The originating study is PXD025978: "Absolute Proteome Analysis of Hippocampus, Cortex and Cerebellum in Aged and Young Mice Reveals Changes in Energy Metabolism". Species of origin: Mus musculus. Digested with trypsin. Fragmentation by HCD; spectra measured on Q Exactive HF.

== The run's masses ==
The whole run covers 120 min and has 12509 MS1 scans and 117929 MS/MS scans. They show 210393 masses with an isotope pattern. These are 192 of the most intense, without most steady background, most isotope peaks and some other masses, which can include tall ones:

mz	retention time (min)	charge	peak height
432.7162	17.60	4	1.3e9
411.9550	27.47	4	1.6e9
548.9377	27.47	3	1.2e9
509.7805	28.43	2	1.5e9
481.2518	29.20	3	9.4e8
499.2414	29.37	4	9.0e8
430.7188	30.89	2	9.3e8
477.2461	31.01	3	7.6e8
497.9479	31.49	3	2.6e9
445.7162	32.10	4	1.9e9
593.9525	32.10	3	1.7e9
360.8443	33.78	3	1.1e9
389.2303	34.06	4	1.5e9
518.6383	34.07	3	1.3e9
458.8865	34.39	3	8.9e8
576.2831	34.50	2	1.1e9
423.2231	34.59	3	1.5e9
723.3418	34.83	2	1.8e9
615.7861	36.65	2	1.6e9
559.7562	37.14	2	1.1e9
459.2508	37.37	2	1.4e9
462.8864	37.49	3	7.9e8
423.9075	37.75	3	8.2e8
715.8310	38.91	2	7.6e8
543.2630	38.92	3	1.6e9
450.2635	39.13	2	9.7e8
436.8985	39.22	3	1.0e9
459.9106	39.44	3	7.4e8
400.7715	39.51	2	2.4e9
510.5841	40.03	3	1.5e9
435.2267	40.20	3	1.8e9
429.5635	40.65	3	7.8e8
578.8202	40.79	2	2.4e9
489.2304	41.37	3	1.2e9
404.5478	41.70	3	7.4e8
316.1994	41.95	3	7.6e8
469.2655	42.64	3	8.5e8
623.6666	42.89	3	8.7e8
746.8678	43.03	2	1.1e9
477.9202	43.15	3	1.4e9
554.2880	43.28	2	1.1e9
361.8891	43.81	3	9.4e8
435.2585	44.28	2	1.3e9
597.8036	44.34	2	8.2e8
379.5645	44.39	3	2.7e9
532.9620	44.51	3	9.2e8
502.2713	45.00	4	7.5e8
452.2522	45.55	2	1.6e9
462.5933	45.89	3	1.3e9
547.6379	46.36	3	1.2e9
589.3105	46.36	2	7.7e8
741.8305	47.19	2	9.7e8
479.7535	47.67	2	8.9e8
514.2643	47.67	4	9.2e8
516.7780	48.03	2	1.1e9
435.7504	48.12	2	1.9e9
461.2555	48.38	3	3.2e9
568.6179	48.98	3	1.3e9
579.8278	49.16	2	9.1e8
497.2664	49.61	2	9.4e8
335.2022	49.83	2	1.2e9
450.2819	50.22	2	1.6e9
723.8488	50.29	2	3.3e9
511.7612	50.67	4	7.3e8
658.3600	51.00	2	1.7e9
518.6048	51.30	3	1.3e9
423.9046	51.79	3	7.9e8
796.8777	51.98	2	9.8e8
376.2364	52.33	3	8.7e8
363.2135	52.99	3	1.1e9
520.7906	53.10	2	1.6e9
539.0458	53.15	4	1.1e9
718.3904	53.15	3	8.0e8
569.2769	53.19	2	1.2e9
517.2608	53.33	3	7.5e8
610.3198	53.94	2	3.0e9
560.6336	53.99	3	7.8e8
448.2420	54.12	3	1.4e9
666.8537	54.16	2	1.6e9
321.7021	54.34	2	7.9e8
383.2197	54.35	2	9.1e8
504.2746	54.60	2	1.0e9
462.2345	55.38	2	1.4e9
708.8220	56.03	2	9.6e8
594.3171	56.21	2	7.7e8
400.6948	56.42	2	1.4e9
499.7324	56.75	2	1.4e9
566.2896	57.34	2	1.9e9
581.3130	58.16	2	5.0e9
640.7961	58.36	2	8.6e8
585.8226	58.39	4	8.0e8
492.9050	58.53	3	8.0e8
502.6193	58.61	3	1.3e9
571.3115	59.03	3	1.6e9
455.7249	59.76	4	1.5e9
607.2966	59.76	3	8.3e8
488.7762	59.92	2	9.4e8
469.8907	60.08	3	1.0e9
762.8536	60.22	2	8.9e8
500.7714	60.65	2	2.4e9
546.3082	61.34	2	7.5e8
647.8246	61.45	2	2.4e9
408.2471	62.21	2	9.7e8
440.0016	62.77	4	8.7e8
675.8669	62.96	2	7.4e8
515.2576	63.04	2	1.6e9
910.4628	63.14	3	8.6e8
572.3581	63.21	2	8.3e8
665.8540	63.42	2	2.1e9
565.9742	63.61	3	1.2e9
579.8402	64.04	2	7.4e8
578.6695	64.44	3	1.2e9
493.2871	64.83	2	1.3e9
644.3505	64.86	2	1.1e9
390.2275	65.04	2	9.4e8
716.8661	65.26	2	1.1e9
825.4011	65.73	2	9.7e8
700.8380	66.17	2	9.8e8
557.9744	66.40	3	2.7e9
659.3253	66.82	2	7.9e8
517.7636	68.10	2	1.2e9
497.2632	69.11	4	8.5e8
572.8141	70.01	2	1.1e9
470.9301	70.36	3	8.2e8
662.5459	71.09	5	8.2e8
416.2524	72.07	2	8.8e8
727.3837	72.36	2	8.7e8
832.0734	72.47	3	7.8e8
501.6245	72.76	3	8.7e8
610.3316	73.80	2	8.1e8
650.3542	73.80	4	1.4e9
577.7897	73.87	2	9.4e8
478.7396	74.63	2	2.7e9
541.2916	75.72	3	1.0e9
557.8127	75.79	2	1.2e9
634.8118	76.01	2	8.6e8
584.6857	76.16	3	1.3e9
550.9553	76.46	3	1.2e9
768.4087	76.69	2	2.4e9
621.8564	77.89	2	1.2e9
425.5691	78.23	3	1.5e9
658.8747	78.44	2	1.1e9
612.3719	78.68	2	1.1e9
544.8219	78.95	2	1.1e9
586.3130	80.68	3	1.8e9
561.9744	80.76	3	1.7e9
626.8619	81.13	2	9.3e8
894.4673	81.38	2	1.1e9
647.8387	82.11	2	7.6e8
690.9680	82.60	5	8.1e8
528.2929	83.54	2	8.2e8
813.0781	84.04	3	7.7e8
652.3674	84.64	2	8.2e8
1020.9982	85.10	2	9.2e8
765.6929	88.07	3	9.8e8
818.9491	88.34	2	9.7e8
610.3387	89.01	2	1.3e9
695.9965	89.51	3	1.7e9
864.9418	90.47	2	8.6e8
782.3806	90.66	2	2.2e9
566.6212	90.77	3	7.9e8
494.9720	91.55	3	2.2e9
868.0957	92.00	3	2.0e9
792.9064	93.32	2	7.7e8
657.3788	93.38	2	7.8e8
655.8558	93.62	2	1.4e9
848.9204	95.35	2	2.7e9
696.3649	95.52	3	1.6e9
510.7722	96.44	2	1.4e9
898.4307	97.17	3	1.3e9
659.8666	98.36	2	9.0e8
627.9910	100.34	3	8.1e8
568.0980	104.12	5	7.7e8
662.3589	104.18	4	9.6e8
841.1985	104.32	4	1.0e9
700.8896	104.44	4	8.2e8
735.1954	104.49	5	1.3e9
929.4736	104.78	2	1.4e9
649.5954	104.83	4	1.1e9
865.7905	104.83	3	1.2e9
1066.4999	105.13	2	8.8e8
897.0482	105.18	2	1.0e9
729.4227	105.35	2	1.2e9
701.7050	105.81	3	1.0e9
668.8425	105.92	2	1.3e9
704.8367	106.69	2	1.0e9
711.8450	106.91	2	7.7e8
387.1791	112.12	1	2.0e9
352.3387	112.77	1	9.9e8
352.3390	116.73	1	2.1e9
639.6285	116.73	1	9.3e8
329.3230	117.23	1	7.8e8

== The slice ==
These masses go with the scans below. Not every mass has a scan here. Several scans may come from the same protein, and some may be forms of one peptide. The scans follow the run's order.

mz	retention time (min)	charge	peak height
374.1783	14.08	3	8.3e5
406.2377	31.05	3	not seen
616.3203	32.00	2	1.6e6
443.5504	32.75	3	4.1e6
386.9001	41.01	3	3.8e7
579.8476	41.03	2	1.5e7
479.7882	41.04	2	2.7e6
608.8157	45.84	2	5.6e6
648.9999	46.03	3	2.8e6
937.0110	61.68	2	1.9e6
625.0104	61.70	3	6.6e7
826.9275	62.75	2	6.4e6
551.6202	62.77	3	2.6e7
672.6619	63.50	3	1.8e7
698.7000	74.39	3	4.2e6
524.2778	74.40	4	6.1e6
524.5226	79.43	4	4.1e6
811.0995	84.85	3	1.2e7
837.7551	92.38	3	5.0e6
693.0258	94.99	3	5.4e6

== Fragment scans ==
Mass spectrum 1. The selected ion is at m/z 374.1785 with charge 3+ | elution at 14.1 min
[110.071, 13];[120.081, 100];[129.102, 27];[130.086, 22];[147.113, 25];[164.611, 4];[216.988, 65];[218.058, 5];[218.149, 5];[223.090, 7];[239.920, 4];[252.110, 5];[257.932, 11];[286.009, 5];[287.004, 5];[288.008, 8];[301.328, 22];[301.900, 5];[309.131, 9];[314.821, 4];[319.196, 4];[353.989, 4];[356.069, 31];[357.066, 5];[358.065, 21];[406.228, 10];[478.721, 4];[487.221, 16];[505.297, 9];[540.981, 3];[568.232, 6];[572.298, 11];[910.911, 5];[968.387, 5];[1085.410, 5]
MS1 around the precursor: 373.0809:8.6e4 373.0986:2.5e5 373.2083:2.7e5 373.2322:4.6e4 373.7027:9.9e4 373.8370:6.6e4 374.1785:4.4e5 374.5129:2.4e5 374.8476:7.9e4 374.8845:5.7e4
Assignment: FCNNHVSTAK - confident, 99%
Source protein: Phospholipid-transporting ATPase IA (Atp8a1, P70704)
Ions assigned: imm F = 120.08, y1-H2O = 129.10, y1 = 147.11, y1-NH3 = 130.09, imm H = 110.07, y4 = 406.23, y5 = 505.30, a2 = 223.09, y2 = 218.15, int. NH = 252.11, int. CN = 218.06, y3 = 319.20

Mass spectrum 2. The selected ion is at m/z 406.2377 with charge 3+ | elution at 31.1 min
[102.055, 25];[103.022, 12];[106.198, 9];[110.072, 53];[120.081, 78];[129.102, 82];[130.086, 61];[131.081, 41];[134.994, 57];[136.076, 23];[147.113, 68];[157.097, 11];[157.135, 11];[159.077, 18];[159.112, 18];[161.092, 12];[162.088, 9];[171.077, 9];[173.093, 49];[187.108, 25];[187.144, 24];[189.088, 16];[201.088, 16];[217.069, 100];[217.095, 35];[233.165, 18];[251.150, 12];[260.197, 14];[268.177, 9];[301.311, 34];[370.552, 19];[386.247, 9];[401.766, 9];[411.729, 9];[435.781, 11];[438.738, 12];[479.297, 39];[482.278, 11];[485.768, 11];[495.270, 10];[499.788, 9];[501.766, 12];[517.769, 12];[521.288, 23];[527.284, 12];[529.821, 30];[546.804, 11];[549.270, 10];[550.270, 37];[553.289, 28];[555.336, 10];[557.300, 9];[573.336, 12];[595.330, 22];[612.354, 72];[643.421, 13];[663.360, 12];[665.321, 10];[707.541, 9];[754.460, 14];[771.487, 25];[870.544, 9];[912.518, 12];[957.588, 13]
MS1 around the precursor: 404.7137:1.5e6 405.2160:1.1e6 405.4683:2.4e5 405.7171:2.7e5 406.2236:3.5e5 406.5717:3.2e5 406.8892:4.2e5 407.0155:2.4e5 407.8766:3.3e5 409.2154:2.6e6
Assignment: ASTSVQNRLLK - confident, 99%
Source protein: Phospholipid-transporting ATPase IA (Atp8a1, P70704)
Ions assigned: y1-H2O = 129.10, y1 = 147.11, y1-NH3 = 130.09, a2 = 131.08, y8++ = 479.30, y9++ = 529.82, y6 = 771.49, y3++ = 187.14, b2 = 159.08, y6-NH3 = 754.46, y2 = 260.20, y8 = 957.59, y5 = 643.42, y10++ = 573.34, b10-NH3++ = 527.28, y7++ = 435.78, y6++ = 386.25

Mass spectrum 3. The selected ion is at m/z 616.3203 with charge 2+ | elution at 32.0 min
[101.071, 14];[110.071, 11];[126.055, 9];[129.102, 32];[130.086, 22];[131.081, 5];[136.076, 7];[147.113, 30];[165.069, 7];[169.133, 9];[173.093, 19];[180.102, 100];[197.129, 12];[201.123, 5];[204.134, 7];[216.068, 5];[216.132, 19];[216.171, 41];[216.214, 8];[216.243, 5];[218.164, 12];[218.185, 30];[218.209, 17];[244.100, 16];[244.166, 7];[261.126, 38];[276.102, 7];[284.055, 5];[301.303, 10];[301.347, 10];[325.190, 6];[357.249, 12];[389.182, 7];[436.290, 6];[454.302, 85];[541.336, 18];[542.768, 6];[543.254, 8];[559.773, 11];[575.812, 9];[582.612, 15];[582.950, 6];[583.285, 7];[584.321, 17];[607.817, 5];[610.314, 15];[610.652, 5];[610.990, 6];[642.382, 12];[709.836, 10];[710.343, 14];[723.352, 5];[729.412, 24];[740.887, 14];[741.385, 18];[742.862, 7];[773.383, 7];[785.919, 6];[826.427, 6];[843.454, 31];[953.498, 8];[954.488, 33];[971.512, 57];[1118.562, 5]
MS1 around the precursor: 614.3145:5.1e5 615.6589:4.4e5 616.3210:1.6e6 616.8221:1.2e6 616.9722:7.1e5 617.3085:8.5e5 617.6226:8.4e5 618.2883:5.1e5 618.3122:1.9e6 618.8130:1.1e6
Assignment: LM[Oxidation]QNSTSPPLK - confident, 99%
Source protein: Phospholipid-transporting ATPase IA (Atp8a1, P70704)
Ions assigned: y4 = 454.30, y9 = 971.51, b2 = 261.13, y9-NH3 = 954.49, y1-H2O = 129.10, y8 = 843.45, y1 = 147.11, y7 = 729.41, y1-NH3 = 130.09, y5 = 541.34, parent-CH4SO++ = 584.32, imm Q = 101.07, y6 = 642.38, y3 = 357.25, b2-CH4SO = 197.13, y10++ = 559.77, y9-H2O = 953.50, b3 = 389.18, y4-H2O = 436.29, y8-NH3 = 826.43

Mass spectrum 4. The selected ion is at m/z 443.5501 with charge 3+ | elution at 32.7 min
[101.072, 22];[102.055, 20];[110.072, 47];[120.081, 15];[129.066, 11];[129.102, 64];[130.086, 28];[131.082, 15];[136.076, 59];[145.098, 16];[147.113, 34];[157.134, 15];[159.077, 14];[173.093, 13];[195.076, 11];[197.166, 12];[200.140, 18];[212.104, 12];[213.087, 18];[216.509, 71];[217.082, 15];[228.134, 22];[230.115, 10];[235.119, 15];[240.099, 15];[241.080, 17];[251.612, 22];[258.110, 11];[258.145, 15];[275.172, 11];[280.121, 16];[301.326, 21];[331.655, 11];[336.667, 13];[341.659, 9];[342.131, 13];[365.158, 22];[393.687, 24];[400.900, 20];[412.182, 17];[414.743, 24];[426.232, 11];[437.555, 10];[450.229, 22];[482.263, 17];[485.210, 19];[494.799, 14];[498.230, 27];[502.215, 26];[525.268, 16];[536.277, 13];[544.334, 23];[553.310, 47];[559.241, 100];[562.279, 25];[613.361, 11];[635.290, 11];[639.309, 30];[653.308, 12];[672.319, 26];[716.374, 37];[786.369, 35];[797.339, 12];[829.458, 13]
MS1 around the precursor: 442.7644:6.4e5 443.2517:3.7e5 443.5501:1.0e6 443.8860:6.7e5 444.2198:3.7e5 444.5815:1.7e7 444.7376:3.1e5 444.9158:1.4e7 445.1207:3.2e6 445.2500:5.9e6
Assignment: QETAINIGHSCR - confident, 99%
Source protein: Phospholipid-transporting ATPase IA (Atp8a1, P70704)
Ions assigned: y5 = 559.24, imm H = 110.07, y7 = 786.37, b6-H2O = 639.31, y6 = 672.32, y4 = 502.22, y7++ = 393.69, y4++ = 251.61, y8++ = 450.23, y3 = 365.16, a1 = 101.07, imm E = 102.06, b4-H2O = 412.18, b2-NH3 = 241.08, y5++ = 280.12, b5-H2O = 525.27, b2-H2O = 240.10, b3-NH3 = 342.13, y6++ = 336.67, y10++ = 536.28, b2 = 258.11, parent-H2O+++ = 437.56, a2 = 230.12

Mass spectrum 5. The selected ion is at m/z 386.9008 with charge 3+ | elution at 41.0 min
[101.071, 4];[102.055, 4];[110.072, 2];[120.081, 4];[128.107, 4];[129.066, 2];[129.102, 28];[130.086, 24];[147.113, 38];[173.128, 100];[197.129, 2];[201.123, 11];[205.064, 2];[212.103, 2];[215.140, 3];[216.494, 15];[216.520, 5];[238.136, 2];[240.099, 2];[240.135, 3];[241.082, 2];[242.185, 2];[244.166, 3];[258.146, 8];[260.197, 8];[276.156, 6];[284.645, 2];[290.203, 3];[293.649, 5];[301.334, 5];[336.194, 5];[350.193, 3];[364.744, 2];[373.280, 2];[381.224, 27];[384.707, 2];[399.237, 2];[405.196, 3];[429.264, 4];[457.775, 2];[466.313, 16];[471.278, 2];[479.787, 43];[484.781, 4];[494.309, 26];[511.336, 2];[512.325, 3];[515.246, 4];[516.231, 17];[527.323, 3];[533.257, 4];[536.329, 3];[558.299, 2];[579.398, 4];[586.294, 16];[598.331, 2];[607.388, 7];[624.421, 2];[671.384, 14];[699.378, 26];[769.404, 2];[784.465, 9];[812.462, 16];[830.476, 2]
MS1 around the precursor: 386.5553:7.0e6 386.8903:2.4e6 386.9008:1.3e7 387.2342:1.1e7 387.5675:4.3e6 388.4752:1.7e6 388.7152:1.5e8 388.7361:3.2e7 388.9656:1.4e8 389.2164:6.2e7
Assignment: SLTERAQLLK - confident, 99%
Source protein: Phospholipid-transporting ATPase IA (Atp8a1, P70704)
Ions assigned: a2 = 173.13, y8++ = 479.79, y1 = 147.11, y1-H2O = 129.10, parent-NH3+++ = 381.22, y1-NH3 = 130.09, b2 = 201.12, y2 = 260.20, imm E = 102.06, y7++ = 429.26, imm Q = 101.07, y9++ = 536.33, int. LT = 215.14, y9-H2O++ = 527.32, int. LT-H2O = 197.13, y3 = 373.28, y8-NH3++ = 471.28, y6++ = 364.74, y2-H2O = 242.19, b7-H2O++ = 384.71

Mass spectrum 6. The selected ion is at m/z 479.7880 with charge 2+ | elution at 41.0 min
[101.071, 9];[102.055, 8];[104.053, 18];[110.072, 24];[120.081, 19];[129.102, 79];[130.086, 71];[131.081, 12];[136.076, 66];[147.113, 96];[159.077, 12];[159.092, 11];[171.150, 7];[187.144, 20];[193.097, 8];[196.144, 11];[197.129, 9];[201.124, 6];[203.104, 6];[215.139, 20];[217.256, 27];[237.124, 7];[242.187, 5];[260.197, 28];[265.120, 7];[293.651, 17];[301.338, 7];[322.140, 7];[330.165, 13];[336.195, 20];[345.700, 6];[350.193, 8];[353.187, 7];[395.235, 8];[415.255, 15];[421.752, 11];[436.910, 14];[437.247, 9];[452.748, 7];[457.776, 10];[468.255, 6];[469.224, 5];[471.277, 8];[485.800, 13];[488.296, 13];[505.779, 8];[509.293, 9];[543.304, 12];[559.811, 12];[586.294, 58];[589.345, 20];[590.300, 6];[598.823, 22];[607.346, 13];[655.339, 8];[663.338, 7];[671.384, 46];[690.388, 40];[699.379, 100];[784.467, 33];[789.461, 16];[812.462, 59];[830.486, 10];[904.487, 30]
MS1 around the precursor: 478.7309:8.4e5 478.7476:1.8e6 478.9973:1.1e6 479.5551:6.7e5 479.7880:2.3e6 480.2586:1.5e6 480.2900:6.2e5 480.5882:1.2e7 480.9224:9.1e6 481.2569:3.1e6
Assignment: no confident match

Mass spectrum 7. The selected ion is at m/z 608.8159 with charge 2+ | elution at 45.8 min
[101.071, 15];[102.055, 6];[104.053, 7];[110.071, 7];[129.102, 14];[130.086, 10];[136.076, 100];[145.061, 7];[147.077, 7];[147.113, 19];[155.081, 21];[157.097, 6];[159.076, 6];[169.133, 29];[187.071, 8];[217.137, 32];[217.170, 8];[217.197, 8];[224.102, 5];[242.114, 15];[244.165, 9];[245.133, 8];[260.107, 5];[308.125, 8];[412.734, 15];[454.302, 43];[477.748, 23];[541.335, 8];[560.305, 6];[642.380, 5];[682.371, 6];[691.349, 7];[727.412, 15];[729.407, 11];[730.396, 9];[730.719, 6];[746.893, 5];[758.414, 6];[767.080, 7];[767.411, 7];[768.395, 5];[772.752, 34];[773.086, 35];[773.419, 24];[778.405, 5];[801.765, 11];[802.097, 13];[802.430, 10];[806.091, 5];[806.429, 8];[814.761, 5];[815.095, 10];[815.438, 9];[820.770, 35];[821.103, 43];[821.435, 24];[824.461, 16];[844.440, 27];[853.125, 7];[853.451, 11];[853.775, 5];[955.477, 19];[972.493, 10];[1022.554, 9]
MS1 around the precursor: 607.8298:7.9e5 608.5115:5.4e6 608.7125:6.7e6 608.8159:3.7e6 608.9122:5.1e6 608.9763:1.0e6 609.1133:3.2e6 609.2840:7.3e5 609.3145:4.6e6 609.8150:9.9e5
Compared with scan 3, the neutral mass is about 15.01 Da lighter. Recurring here: scan 3's y1, y4, y5, y6 and y7.
Assignment: LMQN[Deamidated]STSPPLK - probable, 95%
Source protein: Phospholipid-transporting ATPase IA (Atp8a1, P70704)
Ions assigned: y4 = 454.30, a2 = 217.14, y8 = 844.44, y9-H2O++ = 477.75, y1 = 147.11, y9-NH3 = 955.48, imm Q = 101.07, y1-H2O = 129.10, y7 = 729.41, y9 = 972.49, y1-NH3 = 130.09, y5 = 541.34, b2 = 245.13, imm M = 104.05, y6 = 642.38

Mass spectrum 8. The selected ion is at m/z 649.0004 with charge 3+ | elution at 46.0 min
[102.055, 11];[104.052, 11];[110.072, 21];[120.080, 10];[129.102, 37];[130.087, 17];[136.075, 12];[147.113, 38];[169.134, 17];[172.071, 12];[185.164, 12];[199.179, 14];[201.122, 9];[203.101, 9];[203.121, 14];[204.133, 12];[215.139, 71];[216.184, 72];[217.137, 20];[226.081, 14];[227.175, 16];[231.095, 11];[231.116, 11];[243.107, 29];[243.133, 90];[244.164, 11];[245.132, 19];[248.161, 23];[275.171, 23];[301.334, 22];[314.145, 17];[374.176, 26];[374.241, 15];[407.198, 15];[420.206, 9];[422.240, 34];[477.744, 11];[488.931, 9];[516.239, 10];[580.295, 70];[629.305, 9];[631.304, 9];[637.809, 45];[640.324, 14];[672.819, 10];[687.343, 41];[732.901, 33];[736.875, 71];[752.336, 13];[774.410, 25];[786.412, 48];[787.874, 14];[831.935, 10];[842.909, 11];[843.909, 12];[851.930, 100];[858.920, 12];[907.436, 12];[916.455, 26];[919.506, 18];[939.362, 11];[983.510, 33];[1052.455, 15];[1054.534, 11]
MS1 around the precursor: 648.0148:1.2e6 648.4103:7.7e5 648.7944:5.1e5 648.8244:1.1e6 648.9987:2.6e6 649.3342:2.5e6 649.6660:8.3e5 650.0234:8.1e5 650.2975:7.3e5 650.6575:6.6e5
Assignment: LEMVVVN[Deamidated]GRGDGPRSETK - probable, 90%
Source protein: Neurofascin (Nfasc, A0A087WPX3)
Ions assigned: y16++ = 851.93, b2 = 243.13, y14++ = 736.88, a2 = 215.14, y11++ = 580.30, b7 = 786.41, y12++ = 637.81, y13++ = 687.34, y1 = 147.11, y1-H2O = 129.10, y17++ = 916.46, b3 = 374.18, y7 = 774.41, y2 = 248.16, y1-NH3 = 130.09, int. MV-CO = 203.12, imm E = 102.06, imm M = 104.05, int. ET = 231.10, int. MV = 231.12, int. ET-CO = 203.10

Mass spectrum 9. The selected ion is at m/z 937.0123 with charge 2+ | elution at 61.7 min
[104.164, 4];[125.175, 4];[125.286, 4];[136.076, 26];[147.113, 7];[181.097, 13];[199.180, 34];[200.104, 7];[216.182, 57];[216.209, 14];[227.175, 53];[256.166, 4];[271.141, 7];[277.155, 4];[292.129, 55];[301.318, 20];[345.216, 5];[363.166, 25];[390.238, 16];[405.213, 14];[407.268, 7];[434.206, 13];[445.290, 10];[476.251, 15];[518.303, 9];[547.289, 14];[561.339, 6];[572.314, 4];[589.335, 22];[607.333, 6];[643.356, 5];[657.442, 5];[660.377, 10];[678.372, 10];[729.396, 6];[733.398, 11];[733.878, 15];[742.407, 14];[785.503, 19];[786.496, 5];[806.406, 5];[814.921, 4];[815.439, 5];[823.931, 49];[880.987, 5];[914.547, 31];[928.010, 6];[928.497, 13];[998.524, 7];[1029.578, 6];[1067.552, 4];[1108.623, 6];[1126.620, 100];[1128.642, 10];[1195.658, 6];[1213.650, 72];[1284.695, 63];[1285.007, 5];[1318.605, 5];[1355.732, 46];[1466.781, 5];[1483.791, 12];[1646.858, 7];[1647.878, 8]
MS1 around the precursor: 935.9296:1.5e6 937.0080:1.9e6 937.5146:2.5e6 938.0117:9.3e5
Assignment: IIYQAASPDEGALVRAAK - confident, 99%
Source protein: Phospholipid-transporting ATPase IA (Atp8a1, P70704)
Ions assigned: y11 = 1126.62, y12 = 1213.65, y13 = 1284.70, int. YQ = 292.13, b2 = 227.18, y16++ = 823.93, y14 = 1355.73, a2 = 199.18, y9 = 914.55, imm Y = 136.08, int. YQA = 363.17, b5 = 589.34, y8 = 785.50, b3 = 390.24, y15-NH3++ = 733.88, int. IYQA = 476.25, y15++ = 742.41, int. IYQ = 405.21, parent-NH3++ = 928.50, int. YQAA = 434.21, y15 = 1483.79, y15-H2O++ = 733.40, y4 = 445.29, b6 = 660.38, y14++ = 678.37, b4 = 518.30, y16 = 1646.86, int. QAA = 271.14, int. QA = 200.10, y1 = 147.11, parent-H2O++ = 928.01, b7-H2O = 729.40, y11-H2O = 1108.62, y12-H2O = 1195.66, y12++ = 607.33, y10 = 1029.58, a5 = 561.34, y15-NH3 = 1466.78, y6 = 657.44, b6-NH3 = 643.36, y16-H2O++ = 814.92, int. IY = 277.16, b5-NH3 = 572.31

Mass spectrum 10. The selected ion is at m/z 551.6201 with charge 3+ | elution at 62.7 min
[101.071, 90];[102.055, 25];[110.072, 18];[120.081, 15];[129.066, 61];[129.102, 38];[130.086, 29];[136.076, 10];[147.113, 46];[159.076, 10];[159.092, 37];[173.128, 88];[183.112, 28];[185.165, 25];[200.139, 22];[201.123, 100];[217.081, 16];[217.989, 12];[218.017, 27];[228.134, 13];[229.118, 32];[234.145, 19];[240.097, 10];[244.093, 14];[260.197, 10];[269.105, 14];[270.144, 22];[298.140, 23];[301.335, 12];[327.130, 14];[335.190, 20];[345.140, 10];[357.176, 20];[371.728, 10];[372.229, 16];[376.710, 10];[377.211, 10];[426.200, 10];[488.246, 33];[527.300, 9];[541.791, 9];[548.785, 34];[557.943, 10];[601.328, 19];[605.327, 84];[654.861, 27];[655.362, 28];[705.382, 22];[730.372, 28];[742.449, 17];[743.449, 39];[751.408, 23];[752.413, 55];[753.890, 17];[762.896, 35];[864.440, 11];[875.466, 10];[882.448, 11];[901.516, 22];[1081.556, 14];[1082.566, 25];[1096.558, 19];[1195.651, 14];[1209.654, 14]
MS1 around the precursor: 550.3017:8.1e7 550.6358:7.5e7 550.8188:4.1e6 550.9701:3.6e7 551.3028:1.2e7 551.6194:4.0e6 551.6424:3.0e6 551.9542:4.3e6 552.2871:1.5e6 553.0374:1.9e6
Assignment: GADTVIYERLAETSK - confident, 99%
Source protein: Phospholipid-transporting ATPase IA (Atp8a1, P70704)
Ions assigned: a2 = 101.07, y10++ = 605.33, b2 = 129.07, y1 = 147.11, y1-H2O = 129.10, y3-H2O++ = 159.09, y13++ = 762.90, y9++ = 548.79, y1-NH3 = 130.09, y11++ 13C = 655.36, y11++ = 654.86, imm E = 102.06, y12++ = 705.38, y3 = 335.19, y9 = 1096.56, y2 = 234.15, y10 = 1209.65, b4-H2O = 327.13, b3 = 244.09, imm Y = 136.08, b4 = 345.14, b5-H2O = 426.20

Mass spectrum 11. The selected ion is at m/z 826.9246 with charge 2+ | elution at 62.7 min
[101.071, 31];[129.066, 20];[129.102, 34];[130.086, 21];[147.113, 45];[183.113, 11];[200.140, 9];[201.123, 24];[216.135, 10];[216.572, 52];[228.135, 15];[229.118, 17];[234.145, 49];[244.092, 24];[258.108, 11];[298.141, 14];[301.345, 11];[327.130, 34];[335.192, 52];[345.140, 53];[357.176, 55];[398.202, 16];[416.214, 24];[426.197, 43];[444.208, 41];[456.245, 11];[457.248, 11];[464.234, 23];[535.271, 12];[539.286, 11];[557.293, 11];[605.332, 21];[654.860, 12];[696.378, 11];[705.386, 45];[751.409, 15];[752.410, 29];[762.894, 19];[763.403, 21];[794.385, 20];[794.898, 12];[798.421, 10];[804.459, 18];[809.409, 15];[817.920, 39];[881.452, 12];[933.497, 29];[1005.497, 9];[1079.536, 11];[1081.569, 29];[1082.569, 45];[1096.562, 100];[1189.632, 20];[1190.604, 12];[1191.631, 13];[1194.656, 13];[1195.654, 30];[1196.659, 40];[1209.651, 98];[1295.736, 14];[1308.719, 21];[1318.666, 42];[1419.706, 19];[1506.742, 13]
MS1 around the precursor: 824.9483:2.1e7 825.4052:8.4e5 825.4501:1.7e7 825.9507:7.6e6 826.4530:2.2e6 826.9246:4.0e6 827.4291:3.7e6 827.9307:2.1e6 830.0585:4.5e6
The same neutral mass as scan 10, at another charge and at about the same time. The peaks in common include that scan's y2, y3, y9, y10, y10++, y11++, y12++ and y13++.
Assignment: GADTVIYERLAETSK - confident, 99%
Source protein: Phospholipid-transporting ATPase IA (Atp8a1, P70704)
Ions assigned: y9 = 1096.56, y10 = 1209.65, b4 = 345.14, y3 = 335.19, y2 = 234.15, y1 = 147.11, y12++ = 705.39, b5-H2O = 426.20, b12 = 1318.67, b5 = 444.21, parent-H2O++ = 817.92, y1-H2O = 129.10, b4-H2O = 327.13, a2 = 101.07, y8 = 933.50, a5 = 416.21, int. TV = 201.12, b3 = 244.09, y4 = 464.23, y1-NH3 = 130.09, y11 = 1308.72, y10++ = 605.33, b2 = 129.07, b11 = 1189.63, y13++ = 762.89, b13 = 1419.71, y7 = 804.46, y10-H2O = 1191.63, b14 = 1506.74, y5 = 535.27, y11++ = 654.86, b6 = 557.29, int. TV-H2O = 183.11, b6-H2O = 539.29, y12-H2O++ = 696.38, y9-NH3 = 1079.54, y2-H2O = 216.14, y14++ = 798.42, b9 = 1005.50

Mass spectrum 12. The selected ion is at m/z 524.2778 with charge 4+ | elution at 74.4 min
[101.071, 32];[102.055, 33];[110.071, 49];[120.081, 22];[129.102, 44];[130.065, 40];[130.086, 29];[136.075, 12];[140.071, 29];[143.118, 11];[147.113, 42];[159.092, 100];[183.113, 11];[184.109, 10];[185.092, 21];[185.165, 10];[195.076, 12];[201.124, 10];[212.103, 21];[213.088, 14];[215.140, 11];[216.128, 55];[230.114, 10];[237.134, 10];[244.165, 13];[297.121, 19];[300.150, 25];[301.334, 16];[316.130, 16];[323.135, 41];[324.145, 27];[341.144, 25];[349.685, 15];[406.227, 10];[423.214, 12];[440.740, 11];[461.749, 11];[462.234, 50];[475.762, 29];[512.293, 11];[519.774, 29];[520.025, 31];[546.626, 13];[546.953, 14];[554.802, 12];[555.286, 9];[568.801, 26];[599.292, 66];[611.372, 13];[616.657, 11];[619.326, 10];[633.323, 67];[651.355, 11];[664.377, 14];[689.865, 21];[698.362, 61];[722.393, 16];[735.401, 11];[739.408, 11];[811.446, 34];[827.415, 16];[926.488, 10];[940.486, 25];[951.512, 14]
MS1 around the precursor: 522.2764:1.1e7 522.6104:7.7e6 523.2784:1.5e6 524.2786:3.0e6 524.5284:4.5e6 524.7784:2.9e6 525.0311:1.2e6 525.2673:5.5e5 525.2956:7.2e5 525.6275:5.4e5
Assignment: QTQVLRNGAWEIVHWEK - confident, 99%
Source protein: Phospholipid-transporting ATPase IA (Atp8a1, P70704)
Ions assigned: imm W = 159.09, b11-H2O++ = 633.32, y4 = 599.29, y5 = 698.36, y3 = 462.23, imm H = 110.07, y1-H2O = 129.10, y1 = 147.11, y6 = 811.45, imm E = 102.06, a1 = 101.07, parent-NH3++++ = 520.03, parent-H2O++++ = 519.77, b9-H2O++ = 475.76, y1-NH3 = 130.09, int. HW = 324.15, b10-H2O++ = 568.80, b3-NH3 = 341.14, y7 = 940.49, y4++ = 300.15, b2-H2O = 212.10, b12-H2O++ = 689.87, int. WE = 316.13, y5++ = 349.69, b2-NH3 = 213.09, b9-NH3 = 951.51, y13+++ = 546.63, int. VHW = 423.21, b13-H2O++ = 739.41, y7-H2O++ = 461.75, b8-NH3++ = 440.74, b2 = 230.11, y6++ = 406.23, int. VH = 237.13

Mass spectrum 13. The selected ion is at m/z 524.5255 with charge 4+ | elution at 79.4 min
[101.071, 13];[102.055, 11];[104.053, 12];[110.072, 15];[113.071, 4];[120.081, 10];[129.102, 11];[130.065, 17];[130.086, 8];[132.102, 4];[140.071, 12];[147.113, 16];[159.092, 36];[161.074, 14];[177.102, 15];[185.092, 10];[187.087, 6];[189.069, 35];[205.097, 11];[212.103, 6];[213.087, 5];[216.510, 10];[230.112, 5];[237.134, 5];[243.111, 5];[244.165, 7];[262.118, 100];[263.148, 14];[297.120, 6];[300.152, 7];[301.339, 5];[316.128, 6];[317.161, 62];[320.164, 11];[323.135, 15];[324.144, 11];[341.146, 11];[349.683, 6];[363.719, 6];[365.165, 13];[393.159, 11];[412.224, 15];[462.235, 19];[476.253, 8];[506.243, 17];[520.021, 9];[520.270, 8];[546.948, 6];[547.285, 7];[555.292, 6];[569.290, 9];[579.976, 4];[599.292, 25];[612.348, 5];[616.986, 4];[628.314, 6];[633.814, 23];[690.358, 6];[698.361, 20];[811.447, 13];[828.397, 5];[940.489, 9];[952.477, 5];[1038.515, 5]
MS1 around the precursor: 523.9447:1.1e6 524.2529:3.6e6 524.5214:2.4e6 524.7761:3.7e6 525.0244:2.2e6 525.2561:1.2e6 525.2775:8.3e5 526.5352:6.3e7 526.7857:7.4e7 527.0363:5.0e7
Against scan 12, this peptide measures about 0.99 Da heavier. Shared peaks include scan 12's y1, y3, y4, y4++, y5, y5++, y6 and y7. Moved by the same mass, divided by the ion's charge: that scan's y13+++ to 546.95.
Assignment: QTQVLRN[Deamidated]GAWEIVHWEK - likely, 80%; or QTQVLRNGAWEIVHWEK as its M+1 isotope - unlikely, 5%; or none of these - unlikely, 15%
Source protein: Phospholipid-transporting ATPase IA (Atp8a1, P70704)
Ions assigned, assuming the first: imm W = 159.09, y4 = 599.29, b11-H2O++ = 633.81, y5 = 698.36, y3 = 462.24, y1 = 147.11, b7-H2O++ = 412.22, imm H = 110.07, a1 = 101.07, y6 = 811.45, imm E = 102.06, b3-NH3 = 341.15, y1-H2O = 129.10, b10-H2O++ = 569.29, y7 = 940.49, parent-H2O++++ = 520.02, parent-NH3++++ = 520.27, y1-NH3 = 130.09, b9-H2O++ = 476.25, y13+++ 13C = 547.29, y4++ = 300.15, b2-H2O = 212.10, y5++ = 349.68, b12-H2O++ = 690.36, b6++ = 363.72, y13+++ = 546.95, b2 = 230.11, b2-NH3 = 213.09, b9-NH3 = 952.48, y14+++ = 579.98

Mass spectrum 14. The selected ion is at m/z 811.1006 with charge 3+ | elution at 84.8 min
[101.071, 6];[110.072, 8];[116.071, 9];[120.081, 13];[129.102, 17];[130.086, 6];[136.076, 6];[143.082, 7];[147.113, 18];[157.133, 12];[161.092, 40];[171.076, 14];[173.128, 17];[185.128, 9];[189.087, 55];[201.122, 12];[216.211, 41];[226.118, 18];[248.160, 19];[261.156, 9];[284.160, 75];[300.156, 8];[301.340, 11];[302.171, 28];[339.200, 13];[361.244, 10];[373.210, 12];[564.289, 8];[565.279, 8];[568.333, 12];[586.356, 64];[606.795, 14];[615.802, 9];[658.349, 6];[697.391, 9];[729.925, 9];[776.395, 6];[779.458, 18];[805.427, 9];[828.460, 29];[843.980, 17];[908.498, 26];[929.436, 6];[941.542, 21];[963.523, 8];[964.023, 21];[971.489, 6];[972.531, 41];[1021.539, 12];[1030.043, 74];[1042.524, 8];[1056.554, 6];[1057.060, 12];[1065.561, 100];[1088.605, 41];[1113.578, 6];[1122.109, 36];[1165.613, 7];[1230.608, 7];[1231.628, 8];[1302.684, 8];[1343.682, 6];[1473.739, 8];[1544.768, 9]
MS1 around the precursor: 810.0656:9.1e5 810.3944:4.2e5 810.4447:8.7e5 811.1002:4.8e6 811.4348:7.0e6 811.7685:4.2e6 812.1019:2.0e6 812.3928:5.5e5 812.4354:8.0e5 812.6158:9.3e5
Assignment: TSLADQEEVRTIFINQPQLTK - confident, 99%
Source protein: Phospholipid-transporting ATPase IA (Atp8a1, P70704)
Ions assigned: y18++ = 1065.56, b3-H2O = 284.16, y17++ = 1030.04, y5 = 586.36, b2 = 189.09, y16++ = 972.53, y9 = 1088.61, a2 = 161.09, y19++ = 1122.11, y7 = 828.46, b3 = 302.17, y15++ = 908.50, y16-NH3++ = 964.02, y8 = 941.54, y2 = 248.16, int. QP = 226.12, y13++ = 779.46, y1 = 147.11, int. SL-CO = 173.13, y14++ = 843.98, y1-H2O = 129.10, b11-H2O++ = 606.80, b2-H2O = 171.08, imm F = 120.08, int. PQL = 339.20, y17-NH3++ = 1021.54, b4 = 373.21, int. LA-CO = 157.13, int. SL = 201.12, y18-NH3++ = 1057.06, y3 = 361.24, int. LA = 185.13, y6-NH3 = 697.39, y2-NH3++ = 116.07, y12++ = 729.93, parent-NH3+++ = 805.43, b11++ = 615.80, y16-H2O++ = 963.52, int. LAD = 300.16, b10++ = 565.28, y20++ = 1165.61, b12 = 1343.68, y1-NH3 = 130.09, y18-H2O++ = 1056.55, imm Q = 101.07

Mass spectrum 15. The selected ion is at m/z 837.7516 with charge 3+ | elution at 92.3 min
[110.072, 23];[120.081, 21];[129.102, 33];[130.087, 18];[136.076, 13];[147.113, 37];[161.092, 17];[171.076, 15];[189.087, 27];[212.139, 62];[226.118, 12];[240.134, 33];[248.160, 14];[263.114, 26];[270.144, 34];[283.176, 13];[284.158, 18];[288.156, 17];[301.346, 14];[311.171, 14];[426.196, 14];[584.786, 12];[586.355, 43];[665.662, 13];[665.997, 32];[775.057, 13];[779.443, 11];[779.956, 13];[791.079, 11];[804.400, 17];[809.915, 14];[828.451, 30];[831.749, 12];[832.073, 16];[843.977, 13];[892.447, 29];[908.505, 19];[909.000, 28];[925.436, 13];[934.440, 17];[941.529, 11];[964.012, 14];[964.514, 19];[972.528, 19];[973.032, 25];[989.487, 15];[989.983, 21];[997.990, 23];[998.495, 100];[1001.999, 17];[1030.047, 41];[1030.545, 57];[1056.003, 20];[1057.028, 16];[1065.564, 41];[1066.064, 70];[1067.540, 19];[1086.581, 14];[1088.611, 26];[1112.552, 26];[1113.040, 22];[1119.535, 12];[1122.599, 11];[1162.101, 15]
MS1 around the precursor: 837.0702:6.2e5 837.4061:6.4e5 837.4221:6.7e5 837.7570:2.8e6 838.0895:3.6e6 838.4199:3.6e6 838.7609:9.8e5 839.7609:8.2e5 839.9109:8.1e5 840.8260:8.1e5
Assignment: unknown

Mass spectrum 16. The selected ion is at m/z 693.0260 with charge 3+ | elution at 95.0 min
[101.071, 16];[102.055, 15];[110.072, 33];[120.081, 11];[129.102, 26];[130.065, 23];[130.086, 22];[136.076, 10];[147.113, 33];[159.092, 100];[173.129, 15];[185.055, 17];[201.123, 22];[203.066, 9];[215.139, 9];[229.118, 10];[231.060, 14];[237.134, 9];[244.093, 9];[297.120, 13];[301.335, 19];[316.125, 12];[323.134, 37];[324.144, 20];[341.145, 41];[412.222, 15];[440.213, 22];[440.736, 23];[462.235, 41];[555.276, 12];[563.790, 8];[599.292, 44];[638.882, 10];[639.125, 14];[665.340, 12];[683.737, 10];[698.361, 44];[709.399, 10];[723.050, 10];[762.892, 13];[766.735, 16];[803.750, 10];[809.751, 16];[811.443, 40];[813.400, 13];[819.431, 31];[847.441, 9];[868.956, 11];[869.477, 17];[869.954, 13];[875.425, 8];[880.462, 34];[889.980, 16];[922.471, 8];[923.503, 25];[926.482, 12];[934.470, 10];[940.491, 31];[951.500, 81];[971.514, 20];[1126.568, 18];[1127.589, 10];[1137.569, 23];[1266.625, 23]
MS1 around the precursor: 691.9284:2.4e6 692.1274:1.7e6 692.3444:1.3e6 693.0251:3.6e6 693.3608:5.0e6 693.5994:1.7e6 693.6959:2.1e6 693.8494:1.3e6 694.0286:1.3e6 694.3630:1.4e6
Relative to scan 12, the neutral mass is about 17.03 Da lighter. The peaks in common include scan 12's y1, y3, y4, y5, y6 and y7.
Assignment: [Gln->pyro-Glu]-QTQVLRNGAWEIVHWEK - confident, 99%
Source protein: Phospholipid-transporting ATPase IA (Atp8a1, P70704)
Ions assigned: imm W = 159.09, b9 = 951.50, y5 = 698.36, y4 = 599.29, y3 = 462.24, b3 = 341.15, y6 = 811.44, b3-H2O = 323.13, b8 = 880.46, y1 = 147.11, imm H = 110.07, y7 = 940.49, y13++ = 819.43, y1-H2O = 129.10, a9 = 923.50, b11 = 1266.63, b8++ = 440.74, b10 = 1137.57, y1-NH3 = 130.09, b4 = 440.21, int. HW = 324.14, y8 = 1126.57, imm Q = 101.07, imm E = 102.06, b7++ = 412.22, y12++ = 762.89, y8-NH3++ = 555.28, y14++ = 868.96, b9-NH3 = 934.47, b6 = 709.40, int. VH = 237.13, y8++ = 563.79, y7-H2O = 922.47

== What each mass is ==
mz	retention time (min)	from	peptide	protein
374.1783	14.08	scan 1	FCNNHVSTAK	Atp8a1
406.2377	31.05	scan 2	ASTSVQNRLLK	Atp8a1
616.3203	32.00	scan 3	LM[Oxidation]QNSTSPPLK	Atp8a1
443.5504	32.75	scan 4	QETAINIGHSCR	Atp8a1
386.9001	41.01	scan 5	SLTERAQLLK	Atp8a1
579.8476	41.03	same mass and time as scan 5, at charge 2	SLTERAQLLK	Atp8a1
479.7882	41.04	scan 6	no label	-
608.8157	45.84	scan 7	LMQN[Deamidated]STSPPLK	Atp8a1
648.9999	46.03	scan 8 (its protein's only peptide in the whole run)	LEMVVVN[Deamidated]GRGDGPRSETK	Nfasc (rests on one peptide)
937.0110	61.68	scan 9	IIYQAASPDEGALVRAAK	Atp8a1
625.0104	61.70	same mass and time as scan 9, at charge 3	IIYQAASPDEGALVRAAK	Atp8a1
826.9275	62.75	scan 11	GADTVIYERLAETSK	Atp8a1
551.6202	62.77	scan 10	GADTVIYERLAETSK	Atp8a1
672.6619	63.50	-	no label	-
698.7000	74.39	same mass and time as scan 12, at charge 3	QTQVLRNGAWEIVHWEK	Atp8a1
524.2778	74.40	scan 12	QTQVLRNGAWEIVHWEK	Atp8a1
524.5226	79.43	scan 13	QTQVLRN[Deamidated]GAWEIVHWEK (uncertain)	Atp8a1
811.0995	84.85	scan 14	TSLADQEEVRTIFINQPQLTK	Atp8a1
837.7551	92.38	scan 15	no label	-
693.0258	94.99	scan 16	[Gln->pyro-Glu]-QTQVLRNGAWEIVHWEK	Atp8a1

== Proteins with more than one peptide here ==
- Scans 1, 2, 3, 4, 5, 7, 9, 10, 11, 12, 13, 14 and 16: 9 peptides of Phospholipid-transporting ATPase IA (Atp8a1, P70704). These scans cover residues 28-58, 134-150, 276-286, 499-516, 573-587, 629-639, 689-700 and 1102-1111 of its 1164 residues.